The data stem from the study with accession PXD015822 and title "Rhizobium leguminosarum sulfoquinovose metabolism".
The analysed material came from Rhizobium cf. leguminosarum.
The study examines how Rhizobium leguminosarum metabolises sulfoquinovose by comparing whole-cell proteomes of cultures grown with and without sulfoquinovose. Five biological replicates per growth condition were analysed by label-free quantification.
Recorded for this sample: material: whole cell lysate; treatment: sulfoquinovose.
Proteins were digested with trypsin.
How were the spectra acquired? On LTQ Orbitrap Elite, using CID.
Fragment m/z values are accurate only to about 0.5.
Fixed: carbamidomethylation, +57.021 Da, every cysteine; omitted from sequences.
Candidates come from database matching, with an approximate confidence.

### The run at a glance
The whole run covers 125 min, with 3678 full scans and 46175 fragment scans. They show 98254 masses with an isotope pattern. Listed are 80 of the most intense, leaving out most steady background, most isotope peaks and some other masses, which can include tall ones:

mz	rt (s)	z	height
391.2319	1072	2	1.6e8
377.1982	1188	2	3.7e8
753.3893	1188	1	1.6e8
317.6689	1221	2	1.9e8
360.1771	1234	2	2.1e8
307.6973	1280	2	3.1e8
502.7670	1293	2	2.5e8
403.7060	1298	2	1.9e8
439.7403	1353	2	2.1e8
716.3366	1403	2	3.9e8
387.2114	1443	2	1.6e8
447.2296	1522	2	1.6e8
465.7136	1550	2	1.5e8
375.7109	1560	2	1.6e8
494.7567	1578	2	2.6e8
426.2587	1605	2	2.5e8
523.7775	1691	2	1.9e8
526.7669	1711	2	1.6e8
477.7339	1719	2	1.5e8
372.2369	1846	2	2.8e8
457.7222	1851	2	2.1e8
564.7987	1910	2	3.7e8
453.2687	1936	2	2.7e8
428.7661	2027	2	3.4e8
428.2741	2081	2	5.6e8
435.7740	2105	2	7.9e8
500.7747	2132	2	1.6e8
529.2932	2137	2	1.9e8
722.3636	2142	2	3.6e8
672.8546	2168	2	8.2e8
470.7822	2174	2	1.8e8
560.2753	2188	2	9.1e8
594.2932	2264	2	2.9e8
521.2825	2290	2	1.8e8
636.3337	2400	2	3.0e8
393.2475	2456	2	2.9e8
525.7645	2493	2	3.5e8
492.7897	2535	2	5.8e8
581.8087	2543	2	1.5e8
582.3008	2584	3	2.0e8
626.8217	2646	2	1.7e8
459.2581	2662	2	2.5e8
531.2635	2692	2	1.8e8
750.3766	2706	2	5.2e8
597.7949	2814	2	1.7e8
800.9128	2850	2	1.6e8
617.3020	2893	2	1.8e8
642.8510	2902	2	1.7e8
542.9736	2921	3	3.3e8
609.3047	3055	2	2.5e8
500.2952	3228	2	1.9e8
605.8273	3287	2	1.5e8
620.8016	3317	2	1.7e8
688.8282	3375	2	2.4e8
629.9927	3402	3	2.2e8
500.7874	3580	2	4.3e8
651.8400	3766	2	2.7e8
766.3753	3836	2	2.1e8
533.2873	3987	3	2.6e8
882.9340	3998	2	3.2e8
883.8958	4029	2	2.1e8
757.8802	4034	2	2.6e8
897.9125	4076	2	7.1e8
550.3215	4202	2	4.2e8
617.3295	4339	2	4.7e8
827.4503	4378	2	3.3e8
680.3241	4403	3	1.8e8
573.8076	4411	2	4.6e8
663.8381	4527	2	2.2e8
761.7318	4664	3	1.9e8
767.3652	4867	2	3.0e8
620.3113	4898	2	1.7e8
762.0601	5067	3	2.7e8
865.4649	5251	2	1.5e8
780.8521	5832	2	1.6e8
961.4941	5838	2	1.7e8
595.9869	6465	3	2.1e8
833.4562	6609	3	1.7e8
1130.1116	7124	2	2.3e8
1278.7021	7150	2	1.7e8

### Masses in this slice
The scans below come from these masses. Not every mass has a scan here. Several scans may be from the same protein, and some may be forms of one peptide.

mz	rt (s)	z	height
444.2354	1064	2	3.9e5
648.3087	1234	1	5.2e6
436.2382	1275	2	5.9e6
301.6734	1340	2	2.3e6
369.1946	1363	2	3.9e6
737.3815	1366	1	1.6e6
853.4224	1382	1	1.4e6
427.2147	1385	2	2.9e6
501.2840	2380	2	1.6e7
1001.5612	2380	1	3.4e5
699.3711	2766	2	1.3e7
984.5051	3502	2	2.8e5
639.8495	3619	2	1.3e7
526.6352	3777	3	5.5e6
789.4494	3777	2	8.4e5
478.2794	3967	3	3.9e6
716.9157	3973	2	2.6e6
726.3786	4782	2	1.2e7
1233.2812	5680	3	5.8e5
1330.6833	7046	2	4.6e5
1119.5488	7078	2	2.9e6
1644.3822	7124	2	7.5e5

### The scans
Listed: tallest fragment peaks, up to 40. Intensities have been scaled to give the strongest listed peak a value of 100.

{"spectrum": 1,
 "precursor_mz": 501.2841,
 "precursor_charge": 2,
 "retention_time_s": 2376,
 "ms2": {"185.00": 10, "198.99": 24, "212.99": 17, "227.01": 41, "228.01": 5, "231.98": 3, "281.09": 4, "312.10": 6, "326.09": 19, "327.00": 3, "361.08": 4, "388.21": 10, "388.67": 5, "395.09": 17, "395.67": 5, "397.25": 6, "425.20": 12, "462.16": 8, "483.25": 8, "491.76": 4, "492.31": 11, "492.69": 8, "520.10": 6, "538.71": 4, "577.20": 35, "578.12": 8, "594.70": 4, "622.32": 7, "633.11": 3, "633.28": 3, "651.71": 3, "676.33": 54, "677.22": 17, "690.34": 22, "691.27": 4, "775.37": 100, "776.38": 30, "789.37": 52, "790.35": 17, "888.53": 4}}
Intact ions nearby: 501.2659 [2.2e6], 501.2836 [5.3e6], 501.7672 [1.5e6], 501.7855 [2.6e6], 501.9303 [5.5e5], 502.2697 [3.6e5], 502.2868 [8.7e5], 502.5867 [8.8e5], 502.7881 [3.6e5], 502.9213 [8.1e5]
Peak identities: 775.37 = y(7), 676.33 = y(6), 227.01 = b(2), 577.20 = y(5), 776.38 = y(7)+i, 198.99 = a(2), 326.09 = b(3), 677.22 = y(6)+i, 425.20 = b(4), 492.31 = prec-H2O^2, 388.21 = y(7)^2, 578.12 = y(5)+i, 462.16 = y(4), 397.25 = a(4), 361.08 = y(3), 888.53 = y(8), 231.98 = y(2)
Sequence: LLVVDTEGR [firm]

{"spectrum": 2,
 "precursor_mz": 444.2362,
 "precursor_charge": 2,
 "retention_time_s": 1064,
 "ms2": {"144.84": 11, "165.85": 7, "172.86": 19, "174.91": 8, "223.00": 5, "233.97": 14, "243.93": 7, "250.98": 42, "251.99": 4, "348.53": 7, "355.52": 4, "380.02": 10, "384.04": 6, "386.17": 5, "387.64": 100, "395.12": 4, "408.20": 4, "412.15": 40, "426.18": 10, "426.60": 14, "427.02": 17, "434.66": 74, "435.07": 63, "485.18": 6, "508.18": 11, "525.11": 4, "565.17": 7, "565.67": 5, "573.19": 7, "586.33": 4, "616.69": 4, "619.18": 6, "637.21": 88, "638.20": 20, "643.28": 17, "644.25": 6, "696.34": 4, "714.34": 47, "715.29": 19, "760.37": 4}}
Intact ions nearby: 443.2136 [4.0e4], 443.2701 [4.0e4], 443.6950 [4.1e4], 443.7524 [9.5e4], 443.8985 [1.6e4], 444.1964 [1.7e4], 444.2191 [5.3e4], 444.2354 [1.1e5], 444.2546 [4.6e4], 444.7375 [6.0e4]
Peak identities: 387.64 = y(6)^2, 637.21 = y(5), 435.07 = prec-H2O^2, 250.98 = b(2), 638.20 = y(5)+i, 233.97 = b(2)-NH3, 508.18 = y(4), 380.02 = b(3), 619.18 = y(5)-H2O, 223.00 = a(2), 395.12 = y(3)
Sequence: IHELM[+15.9949]TK [good]

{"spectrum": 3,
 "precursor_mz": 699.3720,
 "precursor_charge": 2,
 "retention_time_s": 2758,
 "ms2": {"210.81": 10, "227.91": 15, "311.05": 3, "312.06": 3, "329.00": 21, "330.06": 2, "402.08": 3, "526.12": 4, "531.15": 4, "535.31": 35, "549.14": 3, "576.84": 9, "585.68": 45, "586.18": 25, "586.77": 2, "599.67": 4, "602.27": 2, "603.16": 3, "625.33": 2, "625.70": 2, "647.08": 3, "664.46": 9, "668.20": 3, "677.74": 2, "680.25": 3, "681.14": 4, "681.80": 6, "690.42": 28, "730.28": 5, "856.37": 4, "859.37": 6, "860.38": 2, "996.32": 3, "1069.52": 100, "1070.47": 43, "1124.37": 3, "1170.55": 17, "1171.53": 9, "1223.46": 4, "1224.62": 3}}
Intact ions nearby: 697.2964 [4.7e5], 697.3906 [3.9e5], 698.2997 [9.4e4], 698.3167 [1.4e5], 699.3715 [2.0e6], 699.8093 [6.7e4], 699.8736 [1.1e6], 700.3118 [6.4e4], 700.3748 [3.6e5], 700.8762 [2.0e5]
Peak identities: 1069.52 = y(9), 585.68 = y(10)^2, 1070.47 = y(9)+i, 535.31 = y(9)^2, 690.42 = prec-H2O^2, 329.00 = b(3), 1170.55 = y(10), 227.91 = b(2), 210.81 = b(2)-NH3, 1171.53 = y(10)+i, 576.84 = y(10)-H2O^2, 859.37 = y(7), 730.28 = y(6), 526.12 = y(9)-H2O^2, 1223.46 = b(11), 531.15 = y(4), 402.08 = y(3), 311.05 = b(3)-H2O, 996.32 = b(9), 1224.62 = b(11)+i, 668.20 = b(6), 1124.37 = b(10), 602.27 = y(5), 860.38 = y(7)+i
Sequence: NLTPIEQAEQVR [firm]

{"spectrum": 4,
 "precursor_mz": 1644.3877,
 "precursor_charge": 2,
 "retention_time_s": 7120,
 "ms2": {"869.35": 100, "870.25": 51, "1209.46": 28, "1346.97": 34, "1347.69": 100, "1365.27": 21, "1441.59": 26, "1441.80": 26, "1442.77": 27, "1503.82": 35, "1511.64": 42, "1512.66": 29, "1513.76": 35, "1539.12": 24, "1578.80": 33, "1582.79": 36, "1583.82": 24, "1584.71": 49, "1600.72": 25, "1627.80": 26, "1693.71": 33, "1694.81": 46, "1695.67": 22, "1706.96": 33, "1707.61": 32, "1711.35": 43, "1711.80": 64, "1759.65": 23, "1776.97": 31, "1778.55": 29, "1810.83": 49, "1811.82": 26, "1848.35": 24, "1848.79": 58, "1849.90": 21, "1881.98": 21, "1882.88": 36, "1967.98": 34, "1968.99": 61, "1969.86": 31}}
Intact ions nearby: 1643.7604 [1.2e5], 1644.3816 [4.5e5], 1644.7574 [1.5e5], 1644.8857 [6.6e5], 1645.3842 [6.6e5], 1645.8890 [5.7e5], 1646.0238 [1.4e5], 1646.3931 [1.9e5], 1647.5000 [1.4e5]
Peak identities: 869.35 = y(9), 870.25 = y(9)+i, 1511.64 = y(15), 1582.79 = y(16), 1346.97 = y(27)^2, 1967.98 = y(20), 1776.97 = b(19), 1512.66 = y(15)+i, 1583.82 = y(16)+i
Sequence: IVAGVGVPQLAAIMSAVQAANDQDVPVIADGGIK [tentative]

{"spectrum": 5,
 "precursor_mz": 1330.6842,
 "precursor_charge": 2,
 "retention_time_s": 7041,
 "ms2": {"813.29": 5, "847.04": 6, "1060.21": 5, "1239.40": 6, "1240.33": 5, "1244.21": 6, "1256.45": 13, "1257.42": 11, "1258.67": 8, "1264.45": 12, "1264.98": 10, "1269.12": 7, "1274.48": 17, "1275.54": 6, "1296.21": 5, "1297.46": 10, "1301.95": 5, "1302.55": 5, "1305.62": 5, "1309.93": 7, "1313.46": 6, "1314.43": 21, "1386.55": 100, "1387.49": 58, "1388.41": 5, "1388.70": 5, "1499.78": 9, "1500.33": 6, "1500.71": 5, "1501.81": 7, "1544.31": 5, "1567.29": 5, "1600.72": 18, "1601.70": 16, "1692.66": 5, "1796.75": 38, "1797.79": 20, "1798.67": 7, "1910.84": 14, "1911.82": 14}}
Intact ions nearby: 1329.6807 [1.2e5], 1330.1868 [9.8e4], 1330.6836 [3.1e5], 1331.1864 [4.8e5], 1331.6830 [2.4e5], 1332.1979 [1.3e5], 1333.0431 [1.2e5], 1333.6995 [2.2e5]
Peak identities: 1386.55 = y(14), 1387.49 = y(14)+i, 1796.75 = y(18), 1314.43 = b(13)-NH3, 1797.79 = y(18)+i, 1600.72 = y(16), 1274.48 = b(12), 1601.70 = y(16)+i, 1910.84 = y(19), 1911.82 = y(19)+i, 1256.45 = b(12)-H2O, 1499.78 = y(15), 1313.46 = b(13)-H2O, 1275.54 = b(12)+i
Sequence: FESGMVVNPVTIGPDATLADALALMK [tentative]

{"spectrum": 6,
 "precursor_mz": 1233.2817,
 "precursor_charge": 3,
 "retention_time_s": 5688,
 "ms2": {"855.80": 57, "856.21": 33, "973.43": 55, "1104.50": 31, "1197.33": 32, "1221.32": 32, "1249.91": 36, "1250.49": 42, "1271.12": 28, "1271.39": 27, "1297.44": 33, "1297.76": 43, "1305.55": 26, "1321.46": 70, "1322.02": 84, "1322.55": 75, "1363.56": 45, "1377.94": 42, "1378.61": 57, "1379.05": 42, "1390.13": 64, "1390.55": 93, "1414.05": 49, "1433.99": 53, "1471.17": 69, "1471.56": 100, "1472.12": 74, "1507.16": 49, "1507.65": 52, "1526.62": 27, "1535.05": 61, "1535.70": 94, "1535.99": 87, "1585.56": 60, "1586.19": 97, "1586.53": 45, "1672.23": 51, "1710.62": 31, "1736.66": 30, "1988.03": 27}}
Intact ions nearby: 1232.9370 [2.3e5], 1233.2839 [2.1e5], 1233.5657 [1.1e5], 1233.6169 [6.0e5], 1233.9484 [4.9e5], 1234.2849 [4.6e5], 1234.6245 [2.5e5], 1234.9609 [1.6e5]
Peak identities: 1471.56 = y(27)^2, 1586.19 = y(30)^2, 1535.70 = y(29)^2, 1322.02 = y(24)^2, 1378.61 = y(25)^2, 973.43 = y(9), 1672.23 = y(32)^2, 1507.16 = y(28)^2, 1414.05 = y(26)^2, 1363.56 = b(26)^2, 1297.76 = b(25)^2, 856.21 = y(16)^2, 1710.62 = y(16), 1104.50 = y(10), 1736.66 = y(33)^2, 1271.12 = y(23)^2, 1988.03 = b(19), 1526.62 = y(29)-H2O^2 or y(29)-NH3^2
Sequence: IIETATGADALTFDDVLLQPGHSEVMPGQTNISTR [good]

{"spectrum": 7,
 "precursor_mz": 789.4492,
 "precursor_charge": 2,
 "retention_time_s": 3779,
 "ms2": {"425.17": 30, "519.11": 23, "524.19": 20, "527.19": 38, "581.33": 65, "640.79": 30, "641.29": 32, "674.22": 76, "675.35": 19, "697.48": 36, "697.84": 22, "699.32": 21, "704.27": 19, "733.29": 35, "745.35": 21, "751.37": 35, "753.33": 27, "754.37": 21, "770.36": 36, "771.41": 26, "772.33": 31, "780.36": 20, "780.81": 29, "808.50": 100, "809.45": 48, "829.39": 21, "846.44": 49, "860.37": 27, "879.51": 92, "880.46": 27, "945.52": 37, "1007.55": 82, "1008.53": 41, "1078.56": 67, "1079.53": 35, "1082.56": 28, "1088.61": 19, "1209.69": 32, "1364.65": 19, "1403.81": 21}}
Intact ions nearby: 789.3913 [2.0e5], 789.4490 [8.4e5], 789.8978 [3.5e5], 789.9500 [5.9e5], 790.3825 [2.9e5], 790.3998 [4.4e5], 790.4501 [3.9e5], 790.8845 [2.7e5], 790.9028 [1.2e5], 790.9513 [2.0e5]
Peak identities: 808.50 = y(8), 879.51 = y(9), 1007.55 = y(10), 1078.56 = y(11), 581.33 = y(5), 809.45 = y(8)+i, 1008.53 = y(10)+i, 697.48 = y(14)^2, 770.36 = b(8), 1079.53 = y(11)+i, 751.37 = y(7), 1209.69 = y(12), 641.29 = y(13)^2, 425.17 = y(3), 753.33 = b(8)-NH3, 880.46 = y(9)+i, 1403.81 = b(15), 699.32 = b(7), 780.36 = prec-H2O^2, 524.19 = y(4)
Sequence: LAIAMAQAGGLGVIHR [firm]

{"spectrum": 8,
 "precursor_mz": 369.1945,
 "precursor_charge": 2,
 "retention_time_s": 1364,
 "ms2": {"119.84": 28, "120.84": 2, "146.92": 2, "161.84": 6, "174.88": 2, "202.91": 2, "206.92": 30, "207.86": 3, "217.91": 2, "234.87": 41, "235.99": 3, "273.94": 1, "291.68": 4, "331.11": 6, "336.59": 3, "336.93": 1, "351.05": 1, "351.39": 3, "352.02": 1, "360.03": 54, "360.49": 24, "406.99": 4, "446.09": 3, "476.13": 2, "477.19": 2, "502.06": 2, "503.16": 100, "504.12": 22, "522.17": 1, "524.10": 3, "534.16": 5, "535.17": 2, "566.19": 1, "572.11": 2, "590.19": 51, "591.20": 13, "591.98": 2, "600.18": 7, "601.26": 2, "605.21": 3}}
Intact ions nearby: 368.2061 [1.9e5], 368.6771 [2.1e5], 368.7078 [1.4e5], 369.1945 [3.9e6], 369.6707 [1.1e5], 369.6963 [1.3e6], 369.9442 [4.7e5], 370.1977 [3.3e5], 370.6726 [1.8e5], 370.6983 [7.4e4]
Peak identities: 503.16 = y(5), 360.03 = prec-H2O^2, 590.19 = y(6), 234.87 = b(2), 206.92 = a(2), 504.12 = y(5)+i, 591.20 = b(6), 331.11 = y(3), 406.99 = b(4), 446.09 = y(4), 572.11 = y(6)-H2O
Sequence: FSGDLAK [firm]

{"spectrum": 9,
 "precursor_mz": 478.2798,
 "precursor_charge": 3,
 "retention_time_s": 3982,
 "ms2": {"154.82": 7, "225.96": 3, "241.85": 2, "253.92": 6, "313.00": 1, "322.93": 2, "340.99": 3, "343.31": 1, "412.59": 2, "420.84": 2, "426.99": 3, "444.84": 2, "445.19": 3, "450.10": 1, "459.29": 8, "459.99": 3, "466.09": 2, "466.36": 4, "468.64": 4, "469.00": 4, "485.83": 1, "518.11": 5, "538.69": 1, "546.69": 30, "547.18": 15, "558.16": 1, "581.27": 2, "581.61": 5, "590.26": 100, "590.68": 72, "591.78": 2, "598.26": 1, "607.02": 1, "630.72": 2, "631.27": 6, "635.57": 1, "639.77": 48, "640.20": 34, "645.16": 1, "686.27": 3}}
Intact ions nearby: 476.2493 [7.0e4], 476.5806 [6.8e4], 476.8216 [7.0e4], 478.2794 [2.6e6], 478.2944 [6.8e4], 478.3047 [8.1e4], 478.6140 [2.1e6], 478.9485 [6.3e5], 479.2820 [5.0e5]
Peak identities: 590.26 = y(12)^2, 639.77 = y(13)^2, 546.69 = y(11)^2, 459.29 = y(14)^3, 154.82 = b(2), 253.92 = b(3), 518.11 = y(10)^2, 468.64 = y(9)^2, 340.99 = b(4), 225.96 = a(3), 445.19 = y(5), 686.27 = y(7), 322.93 = b(4)-H2O
Sequence: GPVSGVIHQLAGGLK [good]

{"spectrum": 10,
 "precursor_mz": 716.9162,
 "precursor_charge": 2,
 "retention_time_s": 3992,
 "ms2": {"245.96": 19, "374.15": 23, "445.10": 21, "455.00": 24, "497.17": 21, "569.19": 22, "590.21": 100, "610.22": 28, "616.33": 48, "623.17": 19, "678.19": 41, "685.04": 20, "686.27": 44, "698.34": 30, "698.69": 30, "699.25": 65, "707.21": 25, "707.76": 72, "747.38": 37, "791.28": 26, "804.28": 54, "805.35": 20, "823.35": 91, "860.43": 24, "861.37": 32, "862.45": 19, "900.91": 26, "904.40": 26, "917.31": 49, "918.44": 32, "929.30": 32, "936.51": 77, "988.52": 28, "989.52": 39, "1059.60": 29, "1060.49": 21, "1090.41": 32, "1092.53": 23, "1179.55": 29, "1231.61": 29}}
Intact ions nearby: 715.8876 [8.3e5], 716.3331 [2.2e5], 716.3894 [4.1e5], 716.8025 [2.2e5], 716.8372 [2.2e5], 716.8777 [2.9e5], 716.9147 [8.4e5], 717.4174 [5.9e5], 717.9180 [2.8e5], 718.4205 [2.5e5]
Same neutral mass as scan 9, in a different charge state and at about the same time. The peaks in common include that scan's y(5), y(7) and y(12)^2.
Peak identities: 590.21 = y(12)^2, 823.35 = y(8), 936.51 = y(9), 707.76 = prec-H2O^2, 686.27 = y(7), 747.38 = b(8), 1059.60 = b(11), 1179.55 = y(12), 988.52 = b(10), 610.22 = b(7), 374.15 = y(4), 1092.53 = y(11), 497.17 = b(6), 1060.49 = b(11)+i, 445.10 = y(5)
Sequence: GPVSGVIHQLAGGLK [firm]

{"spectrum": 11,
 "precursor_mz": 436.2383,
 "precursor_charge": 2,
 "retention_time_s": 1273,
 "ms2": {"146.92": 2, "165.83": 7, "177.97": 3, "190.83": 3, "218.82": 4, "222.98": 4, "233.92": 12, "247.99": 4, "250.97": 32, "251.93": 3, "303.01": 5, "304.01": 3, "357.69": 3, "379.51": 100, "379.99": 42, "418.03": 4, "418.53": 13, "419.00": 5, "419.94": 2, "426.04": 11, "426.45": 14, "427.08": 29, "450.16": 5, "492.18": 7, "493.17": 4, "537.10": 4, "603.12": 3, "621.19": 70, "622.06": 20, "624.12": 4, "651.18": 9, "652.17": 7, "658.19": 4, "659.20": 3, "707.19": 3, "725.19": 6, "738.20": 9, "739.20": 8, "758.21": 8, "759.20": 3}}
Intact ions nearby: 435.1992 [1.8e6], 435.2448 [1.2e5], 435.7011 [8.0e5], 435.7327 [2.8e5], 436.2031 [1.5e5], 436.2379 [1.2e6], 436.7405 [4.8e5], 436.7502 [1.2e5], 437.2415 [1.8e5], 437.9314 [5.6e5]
Compared with scan 2, this peptide measures about 16.00 Da lighter. Recurring here: that scan's b(2) and b(3). Shifted by that mass, divided by the ion's charge: scan 2's y(4) to 492.18, y(5) to 621.19, y(6)^2 to 379.51.
Peak identities: 379.51 = y(6)^2, 621.19 = y(5), 379.99 = b(3), 250.97 = b(2), 427.08 = prec-H2O^2, 622.06 = y(5)+i, 758.21 = y(6), 492.18 = y(4), 725.19 = b(6), 222.98 = a(2), 493.17 = b(4), 247.99 = y(2), 624.12 = b(5), 603.12 = y(5)-H2O, 707.19 = b(6)-H2O, 759.20 = y(6)+i, 146.92 = y(1)
Sequence: IHELMTK [firm]

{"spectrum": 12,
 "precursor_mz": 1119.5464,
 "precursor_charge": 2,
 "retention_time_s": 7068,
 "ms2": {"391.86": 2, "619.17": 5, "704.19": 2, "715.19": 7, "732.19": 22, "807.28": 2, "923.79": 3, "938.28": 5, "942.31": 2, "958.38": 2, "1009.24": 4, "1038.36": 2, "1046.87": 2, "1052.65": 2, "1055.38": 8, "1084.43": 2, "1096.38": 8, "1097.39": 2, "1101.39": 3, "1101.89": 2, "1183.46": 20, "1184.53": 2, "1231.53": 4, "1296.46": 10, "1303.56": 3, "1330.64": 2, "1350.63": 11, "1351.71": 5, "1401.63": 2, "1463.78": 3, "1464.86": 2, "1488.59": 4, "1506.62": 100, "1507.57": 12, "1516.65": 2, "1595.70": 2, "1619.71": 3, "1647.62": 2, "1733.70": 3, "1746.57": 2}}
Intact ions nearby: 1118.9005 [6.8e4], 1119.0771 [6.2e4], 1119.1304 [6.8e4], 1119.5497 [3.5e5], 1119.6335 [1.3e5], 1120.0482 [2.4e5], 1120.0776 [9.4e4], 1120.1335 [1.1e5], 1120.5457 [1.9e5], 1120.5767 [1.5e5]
Peak identities: 1506.62 = y(14), 732.19 = b(6), 1183.46 = y(11), 1507.57 = y(14)+i, 1296.46 = y(12), 1096.38 = y(10), 1055.38 = b(9), 715.19 = b(6)-NH3, 938.28 = y(8), 619.17 = b(5), 1488.59 = y(14)-H2O, 1009.24 = y(9), 1733.70 = y(16), 923.79 = y(17)^2, 1097.39 = y(10)+i, 807.28 = y(7), 1038.36 = b(9)-NH3, 1184.53 = y(11)+i, 704.19 = a(6), 1647.62 = b(15), 942.31 = b(8)
Sequence: DFELNIPIISSAMDTVTESR [tentative]; DFELNIPILSSAMDTVTESR [tentative]
Mass alone cannot separate the I and L versions.

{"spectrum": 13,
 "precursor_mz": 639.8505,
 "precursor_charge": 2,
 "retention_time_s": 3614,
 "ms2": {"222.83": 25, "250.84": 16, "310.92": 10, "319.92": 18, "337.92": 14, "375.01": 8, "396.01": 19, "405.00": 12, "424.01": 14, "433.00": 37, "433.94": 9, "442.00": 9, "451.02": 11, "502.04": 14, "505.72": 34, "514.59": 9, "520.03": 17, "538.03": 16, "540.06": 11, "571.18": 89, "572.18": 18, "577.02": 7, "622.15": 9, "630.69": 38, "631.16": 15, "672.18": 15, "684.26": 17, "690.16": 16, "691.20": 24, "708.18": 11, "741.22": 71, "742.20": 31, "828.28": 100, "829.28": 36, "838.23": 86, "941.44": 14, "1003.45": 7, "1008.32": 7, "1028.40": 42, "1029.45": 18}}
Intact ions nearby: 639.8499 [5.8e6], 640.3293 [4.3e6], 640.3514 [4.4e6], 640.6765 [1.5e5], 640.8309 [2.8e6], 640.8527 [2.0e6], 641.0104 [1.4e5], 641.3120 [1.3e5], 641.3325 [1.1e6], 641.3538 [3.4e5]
Peak identities: 828.28 = y(8), 571.18 = y(5), 741.22 = y(7), 1028.40 = y(10), 630.69 = prec-H2O^2, 433.00 = b(4)-H2O, 829.28 = y(8)+i, 505.72 = y(10)-H2O^2, 742.20 = y(7)+i, 222.83 = a(2), 572.18 = y(5)+i, 319.92 = b(3)-H2O, 1029.45 = y(10)+i, 520.03 = b(5)-H2O, 684.26 = y(6), 690.16 = b(7)-H2O, 538.03 = b(5), 250.84 = b(2), 941.44 = y(9), 337.92 = b(3), 708.18 = b(7), 451.02 = b(4), 514.59 = y(10)^2, 433.94 = b(4)-H2O+i, 375.01 = y(3), 577.02 = b(6)-H2O, 1003.45 = b(10)
Sequence: SYSISGIPVVEK [firm]

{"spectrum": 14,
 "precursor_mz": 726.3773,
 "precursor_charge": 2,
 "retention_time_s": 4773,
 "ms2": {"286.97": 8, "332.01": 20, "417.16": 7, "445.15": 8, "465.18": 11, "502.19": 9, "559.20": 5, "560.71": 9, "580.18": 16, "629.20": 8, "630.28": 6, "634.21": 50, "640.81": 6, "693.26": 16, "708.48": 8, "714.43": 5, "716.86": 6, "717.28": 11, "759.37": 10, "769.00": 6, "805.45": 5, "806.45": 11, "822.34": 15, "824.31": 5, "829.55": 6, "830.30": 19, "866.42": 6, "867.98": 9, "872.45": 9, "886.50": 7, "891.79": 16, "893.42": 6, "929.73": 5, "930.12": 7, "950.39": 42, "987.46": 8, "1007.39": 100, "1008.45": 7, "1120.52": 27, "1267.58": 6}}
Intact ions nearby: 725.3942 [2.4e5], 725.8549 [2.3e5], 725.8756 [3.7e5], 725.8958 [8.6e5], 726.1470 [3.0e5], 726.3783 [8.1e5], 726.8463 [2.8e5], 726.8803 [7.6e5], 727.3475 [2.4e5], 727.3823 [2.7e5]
Peak identities: no ion series assigned
Sequence: unassigned

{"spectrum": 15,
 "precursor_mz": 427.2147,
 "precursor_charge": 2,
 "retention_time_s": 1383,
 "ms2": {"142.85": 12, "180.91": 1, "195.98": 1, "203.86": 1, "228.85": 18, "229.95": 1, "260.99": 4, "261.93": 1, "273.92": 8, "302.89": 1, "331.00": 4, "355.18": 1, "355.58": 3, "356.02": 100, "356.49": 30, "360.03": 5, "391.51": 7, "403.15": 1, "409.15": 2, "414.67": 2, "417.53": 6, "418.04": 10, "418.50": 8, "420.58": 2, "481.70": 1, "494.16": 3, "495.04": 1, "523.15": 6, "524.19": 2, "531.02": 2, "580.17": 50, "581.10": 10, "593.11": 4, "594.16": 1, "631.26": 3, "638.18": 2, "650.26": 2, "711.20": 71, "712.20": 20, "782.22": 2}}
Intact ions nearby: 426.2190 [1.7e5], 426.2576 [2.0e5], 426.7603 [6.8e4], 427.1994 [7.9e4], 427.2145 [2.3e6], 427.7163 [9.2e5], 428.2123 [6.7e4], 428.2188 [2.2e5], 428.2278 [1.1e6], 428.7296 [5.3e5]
Peak identities: 356.02 = y(7)^2, 711.20 = y(7), 580.17 = y(6), 712.20 = y(7)+i, 142.85 = b(2), 581.10 = y(6)+i, 418.04 = prec-H2O^2, 273.92 = b(3), 391.51 = y(8)^2, 523.15 = y(5), 360.03 = y(4), 593.11 = b(6), 260.99 = y(3), 331.00 = b(4), 494.16 = b(5), 782.22 = y(8), 524.19 = y(5)+i, 495.04 = b(5)+i, 594.16 = b(6)+i
Sequence: AAMGYVGGK [firm]

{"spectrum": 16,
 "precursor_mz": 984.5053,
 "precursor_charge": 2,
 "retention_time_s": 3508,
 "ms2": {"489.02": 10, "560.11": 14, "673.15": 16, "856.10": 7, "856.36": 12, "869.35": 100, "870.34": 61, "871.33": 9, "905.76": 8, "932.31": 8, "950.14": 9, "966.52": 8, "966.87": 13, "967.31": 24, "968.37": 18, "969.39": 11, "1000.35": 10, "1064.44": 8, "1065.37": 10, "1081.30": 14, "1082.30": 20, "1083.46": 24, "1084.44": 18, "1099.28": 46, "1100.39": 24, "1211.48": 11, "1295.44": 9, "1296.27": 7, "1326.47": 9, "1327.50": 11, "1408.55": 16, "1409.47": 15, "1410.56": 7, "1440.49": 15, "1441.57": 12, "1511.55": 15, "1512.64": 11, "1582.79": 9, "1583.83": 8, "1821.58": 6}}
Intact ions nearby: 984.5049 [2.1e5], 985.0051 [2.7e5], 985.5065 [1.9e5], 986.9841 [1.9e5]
Peak identities: 869.35 = y(9), 870.34 = y(9)+i, 1099.28 = b(11), 1100.39 = b(11)+i, 1083.46 = y(11), 1082.30 = b(11)-NH3, 1084.44 = y(11)+i, 968.37 = y(10), 1408.55 = b(14), 673.15 = y(7), 1511.55 = y(15), 1440.49 = y(14), 1409.47 = b(14)+i, 560.11 = y(6), 1081.30 = b(11)-H2O, 1441.57 = y(14)+i, 1211.48 = y(12), 1512.64 = y(15)+i, 969.39 = y(10)+i, 489.02 = y(5), 1000.35 = b(10), 1065.37 = y(11)-H2O, 1582.79 = y(16), 1326.47 = y(13), 1295.44 = b(13), 1583.83 = y(16)+i, 905.76 = y(18)^2, 856.10 = y(17)^2, 1296.27 = b(13)+i, 1821.58 = b(19)
Sequence: SAVQAANDQDVPVIADGGIK [firm]

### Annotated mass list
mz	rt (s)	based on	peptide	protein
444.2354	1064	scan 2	IHELM[+15.9949]TK	guaB
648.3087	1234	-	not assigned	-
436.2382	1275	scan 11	IHELMTK	guaB
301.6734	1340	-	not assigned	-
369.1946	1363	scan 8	FSGDLAK	guaB
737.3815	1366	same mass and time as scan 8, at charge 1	FSGDLAK	guaB
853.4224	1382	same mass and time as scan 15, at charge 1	AAMGYVGGK	guaB
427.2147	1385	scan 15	AAMGYVGGK	guaB
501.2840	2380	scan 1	LLVVDTEGR	guaB
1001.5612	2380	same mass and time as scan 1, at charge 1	LLVVDTEGR	guaB
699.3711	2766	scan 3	NLTPIEQAEQVR	a variant or close relative of guaB
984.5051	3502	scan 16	SAVQAANDQDVPVIADGGIK	guaB
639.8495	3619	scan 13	SYSISGIPVVEK	guaB
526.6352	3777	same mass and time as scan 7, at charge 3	LAIAMAQAGGLGVIHR	guaB
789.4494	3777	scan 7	LAIAMAQAGGLGVIHR	guaB
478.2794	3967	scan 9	GPVSGVIHQLAGGLK	guaB
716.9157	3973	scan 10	GPVSGVIHQLAGGLK	guaB
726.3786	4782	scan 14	not assigned	-
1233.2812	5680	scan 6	IIETATGADALTFDDVLLQPGHSEVMPGQTNISTR	guaB
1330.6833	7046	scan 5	FESGMVVNPVTIGPDATLADALALMK (uncertain)	guaB, if the peptide is right
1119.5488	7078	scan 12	DFELNIPIISSAMDTVTESR (I or L uncertain)	guaB
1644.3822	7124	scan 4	IVAGVGVPQLAAIMSAVQAANDQDVPVIADGGIK (uncertain)	guaB, if the peptide is right

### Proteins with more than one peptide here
- Scans 1, 2, 3, 6, 7, 8, 9, 10, 11, 12, 13, 15 and 16: 11 peptides of Inosine-5'-monophosphate dehydrogenase (guaB, A0A7Y2RC32, Rhizobium laguerreae) or of its close relatives. Scans 4 and 5 may belong here too.